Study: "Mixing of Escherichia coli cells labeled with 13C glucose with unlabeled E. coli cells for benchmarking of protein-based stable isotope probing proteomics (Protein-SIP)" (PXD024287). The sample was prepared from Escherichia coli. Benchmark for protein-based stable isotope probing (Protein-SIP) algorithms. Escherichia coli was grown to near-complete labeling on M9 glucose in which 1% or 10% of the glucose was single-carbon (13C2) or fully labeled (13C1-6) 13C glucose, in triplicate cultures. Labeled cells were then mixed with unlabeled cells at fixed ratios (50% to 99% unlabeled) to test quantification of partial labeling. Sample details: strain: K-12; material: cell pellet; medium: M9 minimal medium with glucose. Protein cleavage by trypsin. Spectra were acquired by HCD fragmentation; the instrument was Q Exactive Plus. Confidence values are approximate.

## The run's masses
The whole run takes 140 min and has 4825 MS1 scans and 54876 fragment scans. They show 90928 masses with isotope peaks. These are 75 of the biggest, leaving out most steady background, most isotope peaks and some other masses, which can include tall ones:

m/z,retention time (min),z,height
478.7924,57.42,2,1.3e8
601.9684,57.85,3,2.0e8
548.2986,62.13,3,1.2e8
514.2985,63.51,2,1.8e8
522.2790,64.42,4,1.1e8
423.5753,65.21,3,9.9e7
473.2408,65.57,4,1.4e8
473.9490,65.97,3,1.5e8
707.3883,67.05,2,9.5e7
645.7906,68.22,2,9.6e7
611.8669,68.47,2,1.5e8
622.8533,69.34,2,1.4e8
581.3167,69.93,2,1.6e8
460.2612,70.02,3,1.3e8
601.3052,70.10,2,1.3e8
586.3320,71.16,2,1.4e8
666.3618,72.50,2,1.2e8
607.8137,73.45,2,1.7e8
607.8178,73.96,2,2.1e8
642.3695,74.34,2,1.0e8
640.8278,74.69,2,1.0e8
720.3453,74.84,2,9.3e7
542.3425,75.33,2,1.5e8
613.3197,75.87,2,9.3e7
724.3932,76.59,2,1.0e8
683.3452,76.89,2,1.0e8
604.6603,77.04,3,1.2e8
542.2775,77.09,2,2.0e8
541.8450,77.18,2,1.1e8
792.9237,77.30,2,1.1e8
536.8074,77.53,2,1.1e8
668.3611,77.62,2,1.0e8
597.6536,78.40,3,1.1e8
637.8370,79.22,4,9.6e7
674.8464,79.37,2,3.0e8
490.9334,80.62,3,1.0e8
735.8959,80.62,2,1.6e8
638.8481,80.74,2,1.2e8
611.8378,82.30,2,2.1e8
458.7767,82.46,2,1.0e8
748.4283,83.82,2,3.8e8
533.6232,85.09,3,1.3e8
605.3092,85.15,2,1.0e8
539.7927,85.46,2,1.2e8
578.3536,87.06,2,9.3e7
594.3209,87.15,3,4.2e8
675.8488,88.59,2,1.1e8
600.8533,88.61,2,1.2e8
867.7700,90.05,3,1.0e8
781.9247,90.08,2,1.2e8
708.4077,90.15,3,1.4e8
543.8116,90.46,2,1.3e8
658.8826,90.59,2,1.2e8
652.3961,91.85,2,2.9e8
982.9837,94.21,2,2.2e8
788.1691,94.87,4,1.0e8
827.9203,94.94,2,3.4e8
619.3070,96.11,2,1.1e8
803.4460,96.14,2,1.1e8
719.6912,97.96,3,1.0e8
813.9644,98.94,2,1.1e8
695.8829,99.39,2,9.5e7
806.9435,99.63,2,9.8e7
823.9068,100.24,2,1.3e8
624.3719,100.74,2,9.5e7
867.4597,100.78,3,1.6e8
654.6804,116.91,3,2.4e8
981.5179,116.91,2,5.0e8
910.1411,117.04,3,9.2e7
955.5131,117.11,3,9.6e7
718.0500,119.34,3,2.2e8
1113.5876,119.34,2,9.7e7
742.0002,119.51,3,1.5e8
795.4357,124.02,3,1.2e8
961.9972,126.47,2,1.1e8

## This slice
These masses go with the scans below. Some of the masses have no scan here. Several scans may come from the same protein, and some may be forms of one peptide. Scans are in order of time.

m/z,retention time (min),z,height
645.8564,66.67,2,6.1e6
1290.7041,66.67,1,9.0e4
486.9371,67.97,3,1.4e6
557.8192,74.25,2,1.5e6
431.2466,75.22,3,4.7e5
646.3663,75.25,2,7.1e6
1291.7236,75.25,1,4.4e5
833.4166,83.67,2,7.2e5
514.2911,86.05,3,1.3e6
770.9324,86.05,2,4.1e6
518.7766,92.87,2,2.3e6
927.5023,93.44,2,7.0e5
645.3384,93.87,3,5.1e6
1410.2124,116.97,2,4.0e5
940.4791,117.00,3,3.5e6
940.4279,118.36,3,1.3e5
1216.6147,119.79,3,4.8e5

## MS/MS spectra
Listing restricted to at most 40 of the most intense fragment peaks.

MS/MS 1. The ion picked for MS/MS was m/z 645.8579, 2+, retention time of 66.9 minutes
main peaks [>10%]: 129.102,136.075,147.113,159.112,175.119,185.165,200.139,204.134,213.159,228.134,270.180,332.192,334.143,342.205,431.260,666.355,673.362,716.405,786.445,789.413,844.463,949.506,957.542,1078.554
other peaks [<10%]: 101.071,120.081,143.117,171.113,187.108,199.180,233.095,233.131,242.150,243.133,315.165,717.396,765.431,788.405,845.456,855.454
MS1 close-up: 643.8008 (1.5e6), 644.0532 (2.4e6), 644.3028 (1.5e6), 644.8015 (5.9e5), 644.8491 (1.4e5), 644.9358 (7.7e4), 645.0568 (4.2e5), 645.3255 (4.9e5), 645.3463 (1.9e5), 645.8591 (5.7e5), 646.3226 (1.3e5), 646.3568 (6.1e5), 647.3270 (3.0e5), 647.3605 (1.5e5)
ID: VLEYLNQVQGK
Confidence: 0.99
Not ruled out: n/a
Peak annotations:
| m/z | ion |
|---|---|
| 101.071 | imm Q |
| 129.102 | y_1-18 |
| 136.075 | imm Y |
| 147.113 | y_1 |
| 185.165 | a_2 |
| 187.108 | y_2-17 |
| 200.139 | int LN-28 |
| 204.134 | y_2 |
| 213.159 | b_2 |
| 228.134 | int LN |
| 243.133 | int LE |
| 315.165 | y_3-17 |
| 332.192 | y_3 |
| 342.205 | b_3 |
| 431.260 | y_4 |
| 673.362 | y_6 |
| 786.445 | y_7 |
| 949.506 | y_8 |
| 1078.554 | y_9 |

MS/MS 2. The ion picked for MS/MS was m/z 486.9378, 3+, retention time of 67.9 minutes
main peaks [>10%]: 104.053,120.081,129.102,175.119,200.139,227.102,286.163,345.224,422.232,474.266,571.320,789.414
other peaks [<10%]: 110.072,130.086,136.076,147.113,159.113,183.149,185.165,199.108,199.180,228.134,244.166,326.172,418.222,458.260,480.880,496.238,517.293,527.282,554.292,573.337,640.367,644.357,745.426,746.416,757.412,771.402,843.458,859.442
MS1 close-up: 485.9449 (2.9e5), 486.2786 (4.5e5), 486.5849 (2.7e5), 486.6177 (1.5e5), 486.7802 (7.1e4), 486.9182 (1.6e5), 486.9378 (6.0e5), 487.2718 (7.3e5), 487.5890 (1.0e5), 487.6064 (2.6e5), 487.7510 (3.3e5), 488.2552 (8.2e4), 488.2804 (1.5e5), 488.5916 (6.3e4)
ID: TDKLIMSVPEVAR
Confidence: 0.99
Not ruled out: n/a
Peak annotations:
| m/z | ion |
|---|---|
| 104.053 | imm M |
| 175.119 | y_1 |
| 199.108 | int PE-28 |
| 227.102 | int PE |
| 286.163 | y_5^2+ |
| 326.172 | int VPE |
| 345.224 | y_3 |
| 458.260 | b_4 |
| 474.266 | y_4 |
| 554.292 | y_5-17 |
| 571.320 | y_5 |
| 757.412 | y_7 |
| 771.402 | b_7-18 |
| 789.414 | b_7 |

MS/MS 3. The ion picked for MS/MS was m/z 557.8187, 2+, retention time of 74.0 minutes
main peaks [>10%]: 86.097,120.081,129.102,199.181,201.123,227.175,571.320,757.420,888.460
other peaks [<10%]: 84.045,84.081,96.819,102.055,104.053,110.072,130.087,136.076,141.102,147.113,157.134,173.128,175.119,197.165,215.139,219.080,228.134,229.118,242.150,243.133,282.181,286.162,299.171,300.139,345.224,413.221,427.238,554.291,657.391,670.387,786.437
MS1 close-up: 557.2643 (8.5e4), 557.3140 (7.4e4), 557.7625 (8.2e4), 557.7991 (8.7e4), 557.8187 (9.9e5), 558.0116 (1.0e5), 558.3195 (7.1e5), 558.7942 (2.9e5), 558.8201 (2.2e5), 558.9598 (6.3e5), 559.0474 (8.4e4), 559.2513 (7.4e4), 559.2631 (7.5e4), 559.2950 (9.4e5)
Relative to scan 2, this peptide measures about 344.17 Da lighter. Recurring here: scan 2's y_1, y_3, y_5, y_5^2+ and y_7.
ID: LIMSVPEVAR
Confidence: 0.99
Not ruled out: n/a
Peak annotations:
| m/z | ion |
|---|---|
| 84.045 | imm E-18 |
| 86.097 | imm L/I |
| 102.055 | imm E |
| 104.053 | imm M |
| 175.119 | y_1 |
| 199.181 | a_2 |
| 201.123 | int EV-28 |
| 219.080 | int MS |
| 227.175 | b_2 |
| 229.118 | int EV |
| 286.162 | y_5^2+ |
| 345.224 | y_3 |
| 427.238 | b_4-18 |
| 554.291 | y_5-17 |
| 571.320 | y_5 |
| 670.387 | y_6 |
| 757.420 | y_7 |
| 888.460 | y_8 |

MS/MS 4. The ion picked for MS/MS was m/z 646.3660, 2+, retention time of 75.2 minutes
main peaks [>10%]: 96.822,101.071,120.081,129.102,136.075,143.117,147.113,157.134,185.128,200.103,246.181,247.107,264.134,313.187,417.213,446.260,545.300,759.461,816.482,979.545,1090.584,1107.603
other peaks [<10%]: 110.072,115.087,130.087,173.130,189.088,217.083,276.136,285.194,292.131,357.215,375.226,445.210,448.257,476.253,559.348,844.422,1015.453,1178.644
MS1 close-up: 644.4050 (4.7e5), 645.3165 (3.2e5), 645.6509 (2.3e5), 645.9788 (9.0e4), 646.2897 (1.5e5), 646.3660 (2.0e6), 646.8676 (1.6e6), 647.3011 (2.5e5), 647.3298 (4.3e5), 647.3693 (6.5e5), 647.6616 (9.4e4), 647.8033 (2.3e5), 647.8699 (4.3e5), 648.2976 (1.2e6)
ID: LAQYGISLAEVK
Confidence: 0.99
Not ruled out: n/a
Peak annotations:
| m/z | ion |
|---|---|
| 101.071 | imm Q |
| 129.102 | y_1-18 |
| 130.087 | y_1-17 |
| 136.075 | imm Y |
| 147.113 | y_1 |
| 157.134 | a_2 |
| 185.128 | b_2 |
| 200.103 | int AQ |
| 246.181 | y_2 |
| 264.134 | int QY-28 |
| 285.194 | a_3 |
| 292.131 | int QY |
| 313.187 | b_3 |
| 357.215 | y_3-18 |
| 375.226 | y_3 |
| 446.260 | y_4 |
| 448.257 | a_4 |
| 476.253 | b_4 |
| 545.300 | y_10-18^2+ |
| 559.348 | y_5 |
| 759.461 | y_7 |
| 816.482 | y_8 |
| 979.545 | y_9 |
| 1090.584 | y_10-17 |
| 1107.603 | y_10 |
| 1178.644 | y_11 |

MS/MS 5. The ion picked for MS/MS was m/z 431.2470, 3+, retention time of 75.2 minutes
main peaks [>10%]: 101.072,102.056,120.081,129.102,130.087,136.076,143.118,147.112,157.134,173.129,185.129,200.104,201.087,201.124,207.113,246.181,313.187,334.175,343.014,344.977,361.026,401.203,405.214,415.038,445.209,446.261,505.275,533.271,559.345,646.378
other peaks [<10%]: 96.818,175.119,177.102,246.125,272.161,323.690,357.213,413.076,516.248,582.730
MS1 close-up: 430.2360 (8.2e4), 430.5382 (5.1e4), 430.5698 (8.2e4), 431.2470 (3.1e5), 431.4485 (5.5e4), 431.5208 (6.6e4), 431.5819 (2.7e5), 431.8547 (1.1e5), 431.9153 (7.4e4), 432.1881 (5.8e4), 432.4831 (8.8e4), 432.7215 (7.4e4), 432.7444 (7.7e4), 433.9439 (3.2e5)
Same neutral mass as scan 4, at another charge and at about the same time. Shared peaks include that scan's b_2, b_3, y_1, y_2, y_4 and y_5.
ID: LAQYGISLAEVK
Confidence: 0.99
Not ruled out: n/a
Peak annotations:
| m/z | ion |
|---|---|
| 101.072 | imm Q |
| 102.056 | imm E |
| 129.102 | y_1-18 |
| 130.087 | y_1-17 |
| 136.076 | imm Y |
| 147.112 | y_1 |
| 157.134 | a_2 |
| 173.129 | int IS-28 |
| 185.129 | b_2 |
| 200.104 | int AQ |
| 201.087 | int AE |
| 201.124 | int IS |
| 246.181 | y_2 |
| 272.161 | int SLA |
| 313.187 | b_3 |
| 323.690 | y_6^2+ |
| 334.175 | int YGI |
| 357.213 | y_3-18 |
| 401.203 | int SLAE |
| 446.261 | y_4 |
| 505.275 | a_5 |
| 516.248 | b_5-17 |
| 533.271 | b_5 |
| 559.345 | y_5 |
| 646.378 | y_6 |

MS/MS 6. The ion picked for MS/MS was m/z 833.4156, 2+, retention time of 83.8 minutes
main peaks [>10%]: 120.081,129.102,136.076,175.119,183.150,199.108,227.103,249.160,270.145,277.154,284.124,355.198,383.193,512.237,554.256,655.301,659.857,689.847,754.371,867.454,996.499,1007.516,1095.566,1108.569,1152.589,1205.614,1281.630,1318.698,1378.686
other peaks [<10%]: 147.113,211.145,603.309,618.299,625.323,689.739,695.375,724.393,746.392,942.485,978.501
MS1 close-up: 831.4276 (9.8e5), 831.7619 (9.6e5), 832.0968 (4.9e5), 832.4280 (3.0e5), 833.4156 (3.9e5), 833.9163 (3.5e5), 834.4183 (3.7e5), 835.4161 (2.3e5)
ID: SSLPEGVEIVTTYDR
Confidence: 0.90
Not ruled out: n/a
Peak annotations:
| m/z | ion |
|---|---|
| 136.076 | imm Y |
| 175.119 | y_1 |
| 183.150 | int LP-28 |
| 199.108 | int PE-28 |
| 211.145 | int LP |
| 227.103 | int PE |
| 270.145 | b_3-18 |
| 284.124 | int PEG |
| 383.193 | int PEGV |
| 512.237 | int PEGVE |
| 554.256 | y_4 |
| 625.323 | int PEGVEI |
| 655.301 | y_5 |
| 689.847 | y_12^2+ |
| 746.392 | y_13^2+ |
| 754.371 | y_6 |
| 867.454 | y_7 |
| 996.499 | y_8 |
| 1095.566 | y_9 |
| 1152.589 | y_10 |
| 1281.630 | y_11 |
| 1378.686 | y_12 |

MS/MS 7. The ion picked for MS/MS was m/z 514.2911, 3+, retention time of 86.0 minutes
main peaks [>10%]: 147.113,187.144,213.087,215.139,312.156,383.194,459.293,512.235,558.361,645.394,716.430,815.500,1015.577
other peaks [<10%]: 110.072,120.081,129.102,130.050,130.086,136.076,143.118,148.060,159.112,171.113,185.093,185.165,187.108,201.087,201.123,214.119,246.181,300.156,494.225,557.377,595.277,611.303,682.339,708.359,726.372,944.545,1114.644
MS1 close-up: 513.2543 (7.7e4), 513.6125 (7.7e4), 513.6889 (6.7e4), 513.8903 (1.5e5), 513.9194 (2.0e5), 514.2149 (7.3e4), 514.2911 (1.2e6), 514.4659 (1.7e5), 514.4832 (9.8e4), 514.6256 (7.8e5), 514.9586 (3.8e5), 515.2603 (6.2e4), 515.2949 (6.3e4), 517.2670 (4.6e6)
ID: TIPDVAEVASVGGVVK
Confidence: 0.99
Not ruled out: n/a
Peak annotations:
| m/z | ion |
|---|---|
| 129.102 | y_1-18 |
| 130.086 | y_1-17 |
| 143.118 | int VA-28 |
| 147.113 | y_1 |
| 159.112 | int SV-28 |
| 171.113 | int VA |
| 185.093 | int PD-28 |
| 187.108 | int SV |
| 187.144 | a_2 |
| 201.087 | int AE |
| 213.087 | int PD |
| 214.119 | int VGG |
| 215.139 | b_2 |
| 246.181 | y_2 |
| 300.156 | int VAE |
| 312.156 | int PDV |
| 383.194 | int PDVA |
| 459.293 | y_5 |
| 512.235 | int PDVAE |
| 558.361 | y_6 |
| 611.303 | int PDVAEV |
| 645.394 | y_7 |
| 708.359 | b_7-18 |
| 716.430 | y_8 |
| 726.372 | b_7 |
| 815.500 | y_9 |
| 944.545 | y_10 |
| 1015.577 | y_11 |
| 1114.644 | y_12 |

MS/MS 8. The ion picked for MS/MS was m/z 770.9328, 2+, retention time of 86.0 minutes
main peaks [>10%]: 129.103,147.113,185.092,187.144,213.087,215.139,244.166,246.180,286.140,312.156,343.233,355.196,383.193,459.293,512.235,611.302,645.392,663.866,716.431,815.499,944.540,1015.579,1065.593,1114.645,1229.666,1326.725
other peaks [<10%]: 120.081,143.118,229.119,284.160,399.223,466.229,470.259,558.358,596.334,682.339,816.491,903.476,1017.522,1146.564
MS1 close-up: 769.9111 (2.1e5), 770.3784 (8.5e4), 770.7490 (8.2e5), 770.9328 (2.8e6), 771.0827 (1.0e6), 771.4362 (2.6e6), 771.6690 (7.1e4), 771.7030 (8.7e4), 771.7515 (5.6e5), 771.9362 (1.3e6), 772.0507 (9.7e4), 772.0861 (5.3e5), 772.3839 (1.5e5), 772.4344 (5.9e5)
Same neutral mass as scan 7, in a different charge state and at about the same time. The peaks in common include that scan's y_5, y_6, y_7, y_8, y_9, y_10, y_11 and y_12.
ID: TIPDVAEVASVGGVVK
Confidence: 0.99
Not ruled out: n/a
Peak annotations:
| m/z | ion |
|---|---|
| 129.103 | y_1-18 |
| 147.113 | y_1 |
| 185.092 | int PD-28 |
| 187.144 | a_2 |
| 213.087 | int PD |
| 215.139 | b_2 |
| 229.119 | int EV |
| 246.180 | y_2 |
| 312.156 | int PDV |
| 383.193 | int PDVA |
| 459.293 | y_5 |
| 512.235 | int PDVAE |
| 558.358 | y_6 |
| 611.302 | int PDVAEV |
| 645.392 | y_7 |
| 663.866 | y_14^2+ |
| 716.431 | y_8 |
| 815.499 | y_9 |
| 944.540 | y_10 |
| 1015.579 | y_11 |
| 1114.645 | y_12 |
| 1229.666 | y_13 |
| 1326.725 | y_14 |
Probable second peptide in the scan: ADVLAKPAVEAVENGDIQFVPK (3+), giving y_2 244.166, b_3 286.140, y_3 343.233, b_4 399.223, b_5 470.259, b_11 1065.593

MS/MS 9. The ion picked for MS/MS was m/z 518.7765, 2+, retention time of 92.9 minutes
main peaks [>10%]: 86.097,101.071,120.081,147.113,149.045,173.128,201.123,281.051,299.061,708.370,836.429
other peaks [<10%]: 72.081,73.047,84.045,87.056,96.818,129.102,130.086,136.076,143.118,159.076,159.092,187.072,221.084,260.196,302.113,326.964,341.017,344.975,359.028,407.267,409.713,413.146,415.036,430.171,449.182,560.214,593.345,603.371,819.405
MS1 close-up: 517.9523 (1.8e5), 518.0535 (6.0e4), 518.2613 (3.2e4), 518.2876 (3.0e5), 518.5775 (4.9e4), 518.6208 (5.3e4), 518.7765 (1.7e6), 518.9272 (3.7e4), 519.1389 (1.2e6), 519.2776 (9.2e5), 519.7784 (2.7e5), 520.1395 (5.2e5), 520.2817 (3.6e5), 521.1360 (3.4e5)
ID: SLQDWFLK
Confidence: 0.99
Not ruled out: n/a
Peak annotations:
| m/z | ion |
|---|---|
| 84.045 | imm Q-17 |
| 86.097 | imm L/I |
| 101.071 | imm Q |
| 120.081 | imm F |
| 129.102 | y_1-18 |
| 130.086 | y_1-17 |
| 147.113 | y_1 |
| 159.092 | imm W |
| 173.128 | a_2 |
| 201.123 | b_2 |
| 260.196 | y_2 |
| 302.113 | int DW |
| 407.267 | y_3 |
| 409.713 | y_6-18^2+ |
| 430.171 | int QDW |
| 449.182 | int DWF |
| 593.345 | y_4 |
| 708.370 | y_5 |
| 819.405 | y_6-17 |
| 836.429 | y_6 |

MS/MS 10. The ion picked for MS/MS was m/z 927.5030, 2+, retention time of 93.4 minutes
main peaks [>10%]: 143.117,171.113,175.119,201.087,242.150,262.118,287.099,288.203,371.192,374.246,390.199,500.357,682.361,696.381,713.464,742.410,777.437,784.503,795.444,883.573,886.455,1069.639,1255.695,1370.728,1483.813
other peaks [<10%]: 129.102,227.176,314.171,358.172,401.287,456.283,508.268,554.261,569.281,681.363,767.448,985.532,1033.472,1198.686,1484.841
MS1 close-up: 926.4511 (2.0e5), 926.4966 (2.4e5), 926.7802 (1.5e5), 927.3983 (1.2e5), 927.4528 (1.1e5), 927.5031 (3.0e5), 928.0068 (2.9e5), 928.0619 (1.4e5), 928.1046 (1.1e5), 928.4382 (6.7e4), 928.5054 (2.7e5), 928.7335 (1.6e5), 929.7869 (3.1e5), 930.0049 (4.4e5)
ID: GIAELN[+0.9840]GEGEVAGGVVILR
Confidence: 0.99
Not ruled out: n/a
Peak annotations:
| m/z | ion |
|---|---|
| 143.117 | a_2 |
| 171.113 | b_2 |
| 175.119 | y_1 |
| 201.087 | int AE |
| 227.176 | int IL |
| 242.150 | b_3 |
| 288.203 | y_2 |
| 314.171 | int IAE |
| 371.192 | b_4 |
| 401.287 | y_3 |
| 500.357 | y_4 |
| 713.464 | y_7 |
| 742.410 | y_15^2+ |
| 784.503 | y_8 |
| 883.573 | y_9 |
| 1069.639 | y_11 |
| 1198.686 | y_12 |
| 1255.695 | y_13 |
| 1370.728 | y_14 |
| 1483.813 | y_15 |

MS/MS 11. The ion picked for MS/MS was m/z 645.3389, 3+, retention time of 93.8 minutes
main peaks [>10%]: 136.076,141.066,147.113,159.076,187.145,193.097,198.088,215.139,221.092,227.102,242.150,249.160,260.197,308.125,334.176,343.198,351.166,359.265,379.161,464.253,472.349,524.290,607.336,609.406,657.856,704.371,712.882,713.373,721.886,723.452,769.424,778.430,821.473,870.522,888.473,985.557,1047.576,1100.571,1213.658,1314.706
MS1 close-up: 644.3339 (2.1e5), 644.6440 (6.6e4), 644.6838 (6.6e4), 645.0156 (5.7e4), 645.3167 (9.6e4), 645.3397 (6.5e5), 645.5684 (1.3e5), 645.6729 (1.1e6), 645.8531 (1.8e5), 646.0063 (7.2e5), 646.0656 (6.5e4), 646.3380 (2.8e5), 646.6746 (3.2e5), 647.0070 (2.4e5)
ID: ASGYLQTLDDFNHIVLK
Confidence: 0.99
Not ruled out: n/a
Peak annotations:
| m/z | ion |
|---|---|
| 136.076 | imm Y |
| 141.066 | b_2-18 |
| 147.113 | y_1 |
| 159.076 | b_2 |
| 187.145 | int TL-28 |
| 193.097 | int GY-28 |
| 198.088 | b_3-18 |
| 215.139 | int TL |
| 221.092 | int GY |
| 242.150 | int LQ |
| 260.197 | y_2 |
| 308.125 | int SGY |
| 334.176 | int GYL |
| 343.198 | int LQT |
| 351.166 | a_4 |
| 359.265 | y_3 |
| 379.161 | b_4 |
| 472.349 | y_4 |
| 607.336 | y_10^2+ |
| 609.406 | y_5 |
| 657.856 | y_11^2+ |
| 712.882 | y_12-18^2+ |
| 713.373 | y_12-17^2+ |
| 721.886 | y_12^2+ |
| 723.452 | y_6 |
| 769.424 | y_13-18^2+ |
| 778.430 | y_13^2+ |
| 870.522 | y_7 |
| 888.473 | y_15^2+ |
| 985.557 | y_8 |
| 1100.571 | y_9 |
| 1213.658 | y_10 |
| 1314.706 | y_11 |

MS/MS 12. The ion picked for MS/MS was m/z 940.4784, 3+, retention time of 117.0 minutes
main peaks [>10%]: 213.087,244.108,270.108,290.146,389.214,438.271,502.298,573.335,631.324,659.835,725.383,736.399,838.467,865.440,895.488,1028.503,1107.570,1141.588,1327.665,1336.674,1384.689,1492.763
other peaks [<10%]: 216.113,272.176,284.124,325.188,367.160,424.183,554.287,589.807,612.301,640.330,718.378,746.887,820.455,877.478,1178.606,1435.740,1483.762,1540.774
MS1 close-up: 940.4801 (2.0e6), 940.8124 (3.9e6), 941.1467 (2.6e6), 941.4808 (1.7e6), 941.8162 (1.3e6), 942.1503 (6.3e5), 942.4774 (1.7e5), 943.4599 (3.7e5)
ID: LPAGVSAELGPDATGVGWIYEYALVDR
Confidence: 0.90
Not ruled out: PLAGVSAELGPDATGVGWIYEYALVDR, 0.05
These differ by one swap of neighbours.
Peak annotations (first sequence):
| m/z | ion |
|---|---|
| 213.087 | int PD |
| 216.113 | int GW-28 |
| 244.108 | int GW |
| 270.108 | int GPD |
| 284.124 | int PDA |
| 290.146 | y_2 |
| 325.188 | int PAGV |
| 389.214 | y_3 |
| 438.271 | b_5 |
| 502.298 | y_4 |
| 573.335 | y_5 |
| 725.383 | b_8 |
| 736.399 | y_6 |
| 820.455 | b_9-18 |
| 838.467 | b_9 |
| 865.440 | y_7 |
| 877.478 | b_10-18 |
| 895.488 | b_10 |
| 1028.503 | y_8 |
| 1107.570 | b_12 |
| 1141.588 | y_9 |
| 1178.606 | b_13 |
| 1327.665 | y_10 |
| 1336.674 | b_15 |
| 1384.689 | y_11 |
| 1435.740 | b_16 |
| 1483.762 | y_12 |
| 1492.763 | b_17 |
| 1540.774 | y_13 |

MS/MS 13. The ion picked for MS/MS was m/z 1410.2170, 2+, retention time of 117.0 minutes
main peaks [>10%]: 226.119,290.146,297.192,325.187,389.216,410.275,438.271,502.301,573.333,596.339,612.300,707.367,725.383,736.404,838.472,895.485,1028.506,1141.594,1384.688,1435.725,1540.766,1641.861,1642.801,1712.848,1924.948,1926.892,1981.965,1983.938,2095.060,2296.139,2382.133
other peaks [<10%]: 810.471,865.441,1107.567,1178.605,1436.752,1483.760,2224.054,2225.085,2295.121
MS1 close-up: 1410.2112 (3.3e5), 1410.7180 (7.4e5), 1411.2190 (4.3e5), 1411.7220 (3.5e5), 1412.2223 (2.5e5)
Same neutral mass as scan 12, at another charge and at about the same time. The peaks in common include that scan's y_5, y_6, y_7, y_8, y_9, y_11, y_12 and y_13.
ID: LPAGVSAELGPDATGVGWIYEYALVDR
Confidence: 0.99
Not ruled out: n/a
Peak annotations:
| m/z | ion |
|---|---|
| 226.119 | int PAG |
| 290.146 | y_2 |
| 325.187 | int PAGV |
| 389.216 | y_3 |
| 410.275 | a_5 |
| 438.271 | b_5 |
| 502.301 | y_4 |
| 573.333 | y_5 |
| 596.339 | b_7 |
| 707.367 | b_8-18 |
| 725.383 | b_8 |
| 736.404 | y_6 |
| 810.471 | a_9 |
| 838.472 | b_9 |
| 865.441 | y_7 |
| 895.485 | b_10 |
| 1028.506 | y_8 |
| 1107.567 | b_12 |
| 1141.594 | y_9 |
| 1178.605 | b_13 |
| 1384.688 | y_11 |
| 1435.725 | b_16 |
| 1483.760 | y_12 |
| 1540.766 | y_13 |
| 1712.848 | y_15 |
| 1924.948 | y_17 |
| 1981.965 | y_18 |
| 2095.060 | y_19 |
| 2224.054 | y_20 |
| 2295.121 | y_21 |
| 2296.139 | y_21 13C |
| 2382.133 | y_22 |

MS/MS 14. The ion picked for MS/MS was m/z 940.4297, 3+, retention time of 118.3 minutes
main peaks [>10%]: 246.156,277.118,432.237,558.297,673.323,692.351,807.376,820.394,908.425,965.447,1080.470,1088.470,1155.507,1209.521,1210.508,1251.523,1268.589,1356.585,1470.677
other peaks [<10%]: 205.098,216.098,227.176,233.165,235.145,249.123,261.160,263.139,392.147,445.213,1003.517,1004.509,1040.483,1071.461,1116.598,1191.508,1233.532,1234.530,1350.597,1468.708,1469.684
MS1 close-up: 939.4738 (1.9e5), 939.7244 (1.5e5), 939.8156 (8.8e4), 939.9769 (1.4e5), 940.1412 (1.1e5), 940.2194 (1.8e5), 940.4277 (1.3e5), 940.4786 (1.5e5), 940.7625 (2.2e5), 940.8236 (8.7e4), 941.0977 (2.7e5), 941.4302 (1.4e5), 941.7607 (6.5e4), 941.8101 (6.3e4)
ID: GFSQFGDSYVYVIFEDGTDPYWAR
Confidence: 0.99
Not ruled out: n/a
Peak annotations:
| m/z | ion |
|---|---|
| 205.098 | b_2 |
| 216.098 | int SQ |
| 233.165 | int IF-28 |
| 235.145 | int YV-28 |
| 246.156 | y_2 |
| 249.123 | int FE-28 |
| 261.160 | int IF |
| 263.139 | int YV |
| 277.118 | int FE |
| 392.147 | int FED |
| 432.237 | y_3 |
| 692.351 | y_5 |
| 807.376 | y_6 |
| 908.425 | y_7 |
| 965.447 | y_8 |
| 1080.470 | y_9 |
| 1088.470 | b_10 |
| 1191.508 | y_10-18 |
| 1209.521 | y_10 |
| 1233.532 | b_11-18 |
| 1234.530 | b_11-18 13C |
| 1251.523 | b_11 |
| 1350.597 | b_12 |
| 1356.585 | y_11 |
| 1469.684 | y_12 |
| 1470.677 | y_12 13C |

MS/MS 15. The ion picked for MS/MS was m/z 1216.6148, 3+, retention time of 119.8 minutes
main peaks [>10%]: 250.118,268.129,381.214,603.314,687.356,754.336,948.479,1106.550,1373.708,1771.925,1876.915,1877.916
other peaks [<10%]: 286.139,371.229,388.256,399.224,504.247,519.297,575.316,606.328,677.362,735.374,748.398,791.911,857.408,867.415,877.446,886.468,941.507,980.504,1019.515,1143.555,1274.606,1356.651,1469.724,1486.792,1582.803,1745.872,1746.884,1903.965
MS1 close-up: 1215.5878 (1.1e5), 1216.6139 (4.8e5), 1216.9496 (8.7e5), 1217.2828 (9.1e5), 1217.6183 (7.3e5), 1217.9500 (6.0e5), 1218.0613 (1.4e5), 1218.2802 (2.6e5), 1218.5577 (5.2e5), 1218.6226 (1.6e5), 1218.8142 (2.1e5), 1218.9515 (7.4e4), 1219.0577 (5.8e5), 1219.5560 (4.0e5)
ID: VGGEFLPQINEGDLLYMPSTLPGISAAEAASMLQK
Confidence: 0.98
Not ruled out: n/a
Peak annotations:
| m/z | ion |
|---|---|
| 286.139 | int GDL |
| 371.229 | y_3-17 |
| 388.256 | y_3 |
| 399.224 | int GDLL |
| 519.297 | y_4 |
| 575.316 | a_6 |
| 603.314 | b_6 |
| 606.328 | y_5 |
| 677.362 | y_6 |
| 687.356 | y_14^2+ |
| 748.398 | y_7 |
| 877.446 | y_8 |
| 886.468 | y_18^2+ |
| 941.507 | b_9 |
| 948.479 | y_9 |
| 1019.515 | y_10 |
| 1106.550 | y_11 |
| 1356.651 | b_13 |
| 1373.708 | y_14 |
| 1469.724 | b_14 |
| 1486.792 | y_15 |
| 1582.803 | b_15 |
| 1745.872 | b_16 |
| 1746.884 | b_16 13C |
| 1771.925 | y_18 |
| 1876.915 | b_17 |
| 1877.916 | b_17 13C |

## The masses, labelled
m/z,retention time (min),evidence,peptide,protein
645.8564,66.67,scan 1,VLEYLNQVQGK,cusA
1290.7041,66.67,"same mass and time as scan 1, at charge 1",VLEYLNQVQGK,cusA
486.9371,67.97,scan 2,TDKLIMSVPEVAR,cusA
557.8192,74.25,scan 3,LIMSVPEVAR,cusA
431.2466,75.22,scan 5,LAQYGISLAEVK,cusA
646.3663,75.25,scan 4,LAQYGISLAEVK,cusA
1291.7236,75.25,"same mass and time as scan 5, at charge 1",LAQYGISLAEVK,cusA
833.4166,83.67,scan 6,SSLPEGVEIVTTYDR,cusA
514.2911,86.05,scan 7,TIPDVAEVASVGGVVK,cusA
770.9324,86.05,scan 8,TIPDVAEVASVGGVVK,cusA
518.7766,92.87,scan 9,SLQDWFLK,cusA
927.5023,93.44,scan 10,GIAELN[+0.9840]GEGEVAGGVVILR,cusA
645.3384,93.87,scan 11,ASGYLQTLDDFNHIVLK,cusA
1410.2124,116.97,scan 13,LPAGVSAELGPDATGVGWIYEYALVDR,cusA
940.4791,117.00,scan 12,LPAGVSAELGPDATGVGWIYEYALVDR,cusA
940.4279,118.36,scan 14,GFSQFGDSYVYVIFEDGTDPYWAR,cusA
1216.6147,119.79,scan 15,VGGEFLPQINEGDLLYMPSTLPGISAAEAASMLQK,cusA

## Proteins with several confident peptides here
- Scans 1, 2, 3, 4, 5, 6, 7, 8, 9, 10, 11, 12, 13, 14 and 15: 12 peptides of Cation efflux system protein CusA (cusA, P38054). These scans cover residues 84-107, 110-147, 158-165, 170-185, 196-207, 233-249, 274-292, 313-327 and 557-604 of its 1047 residues.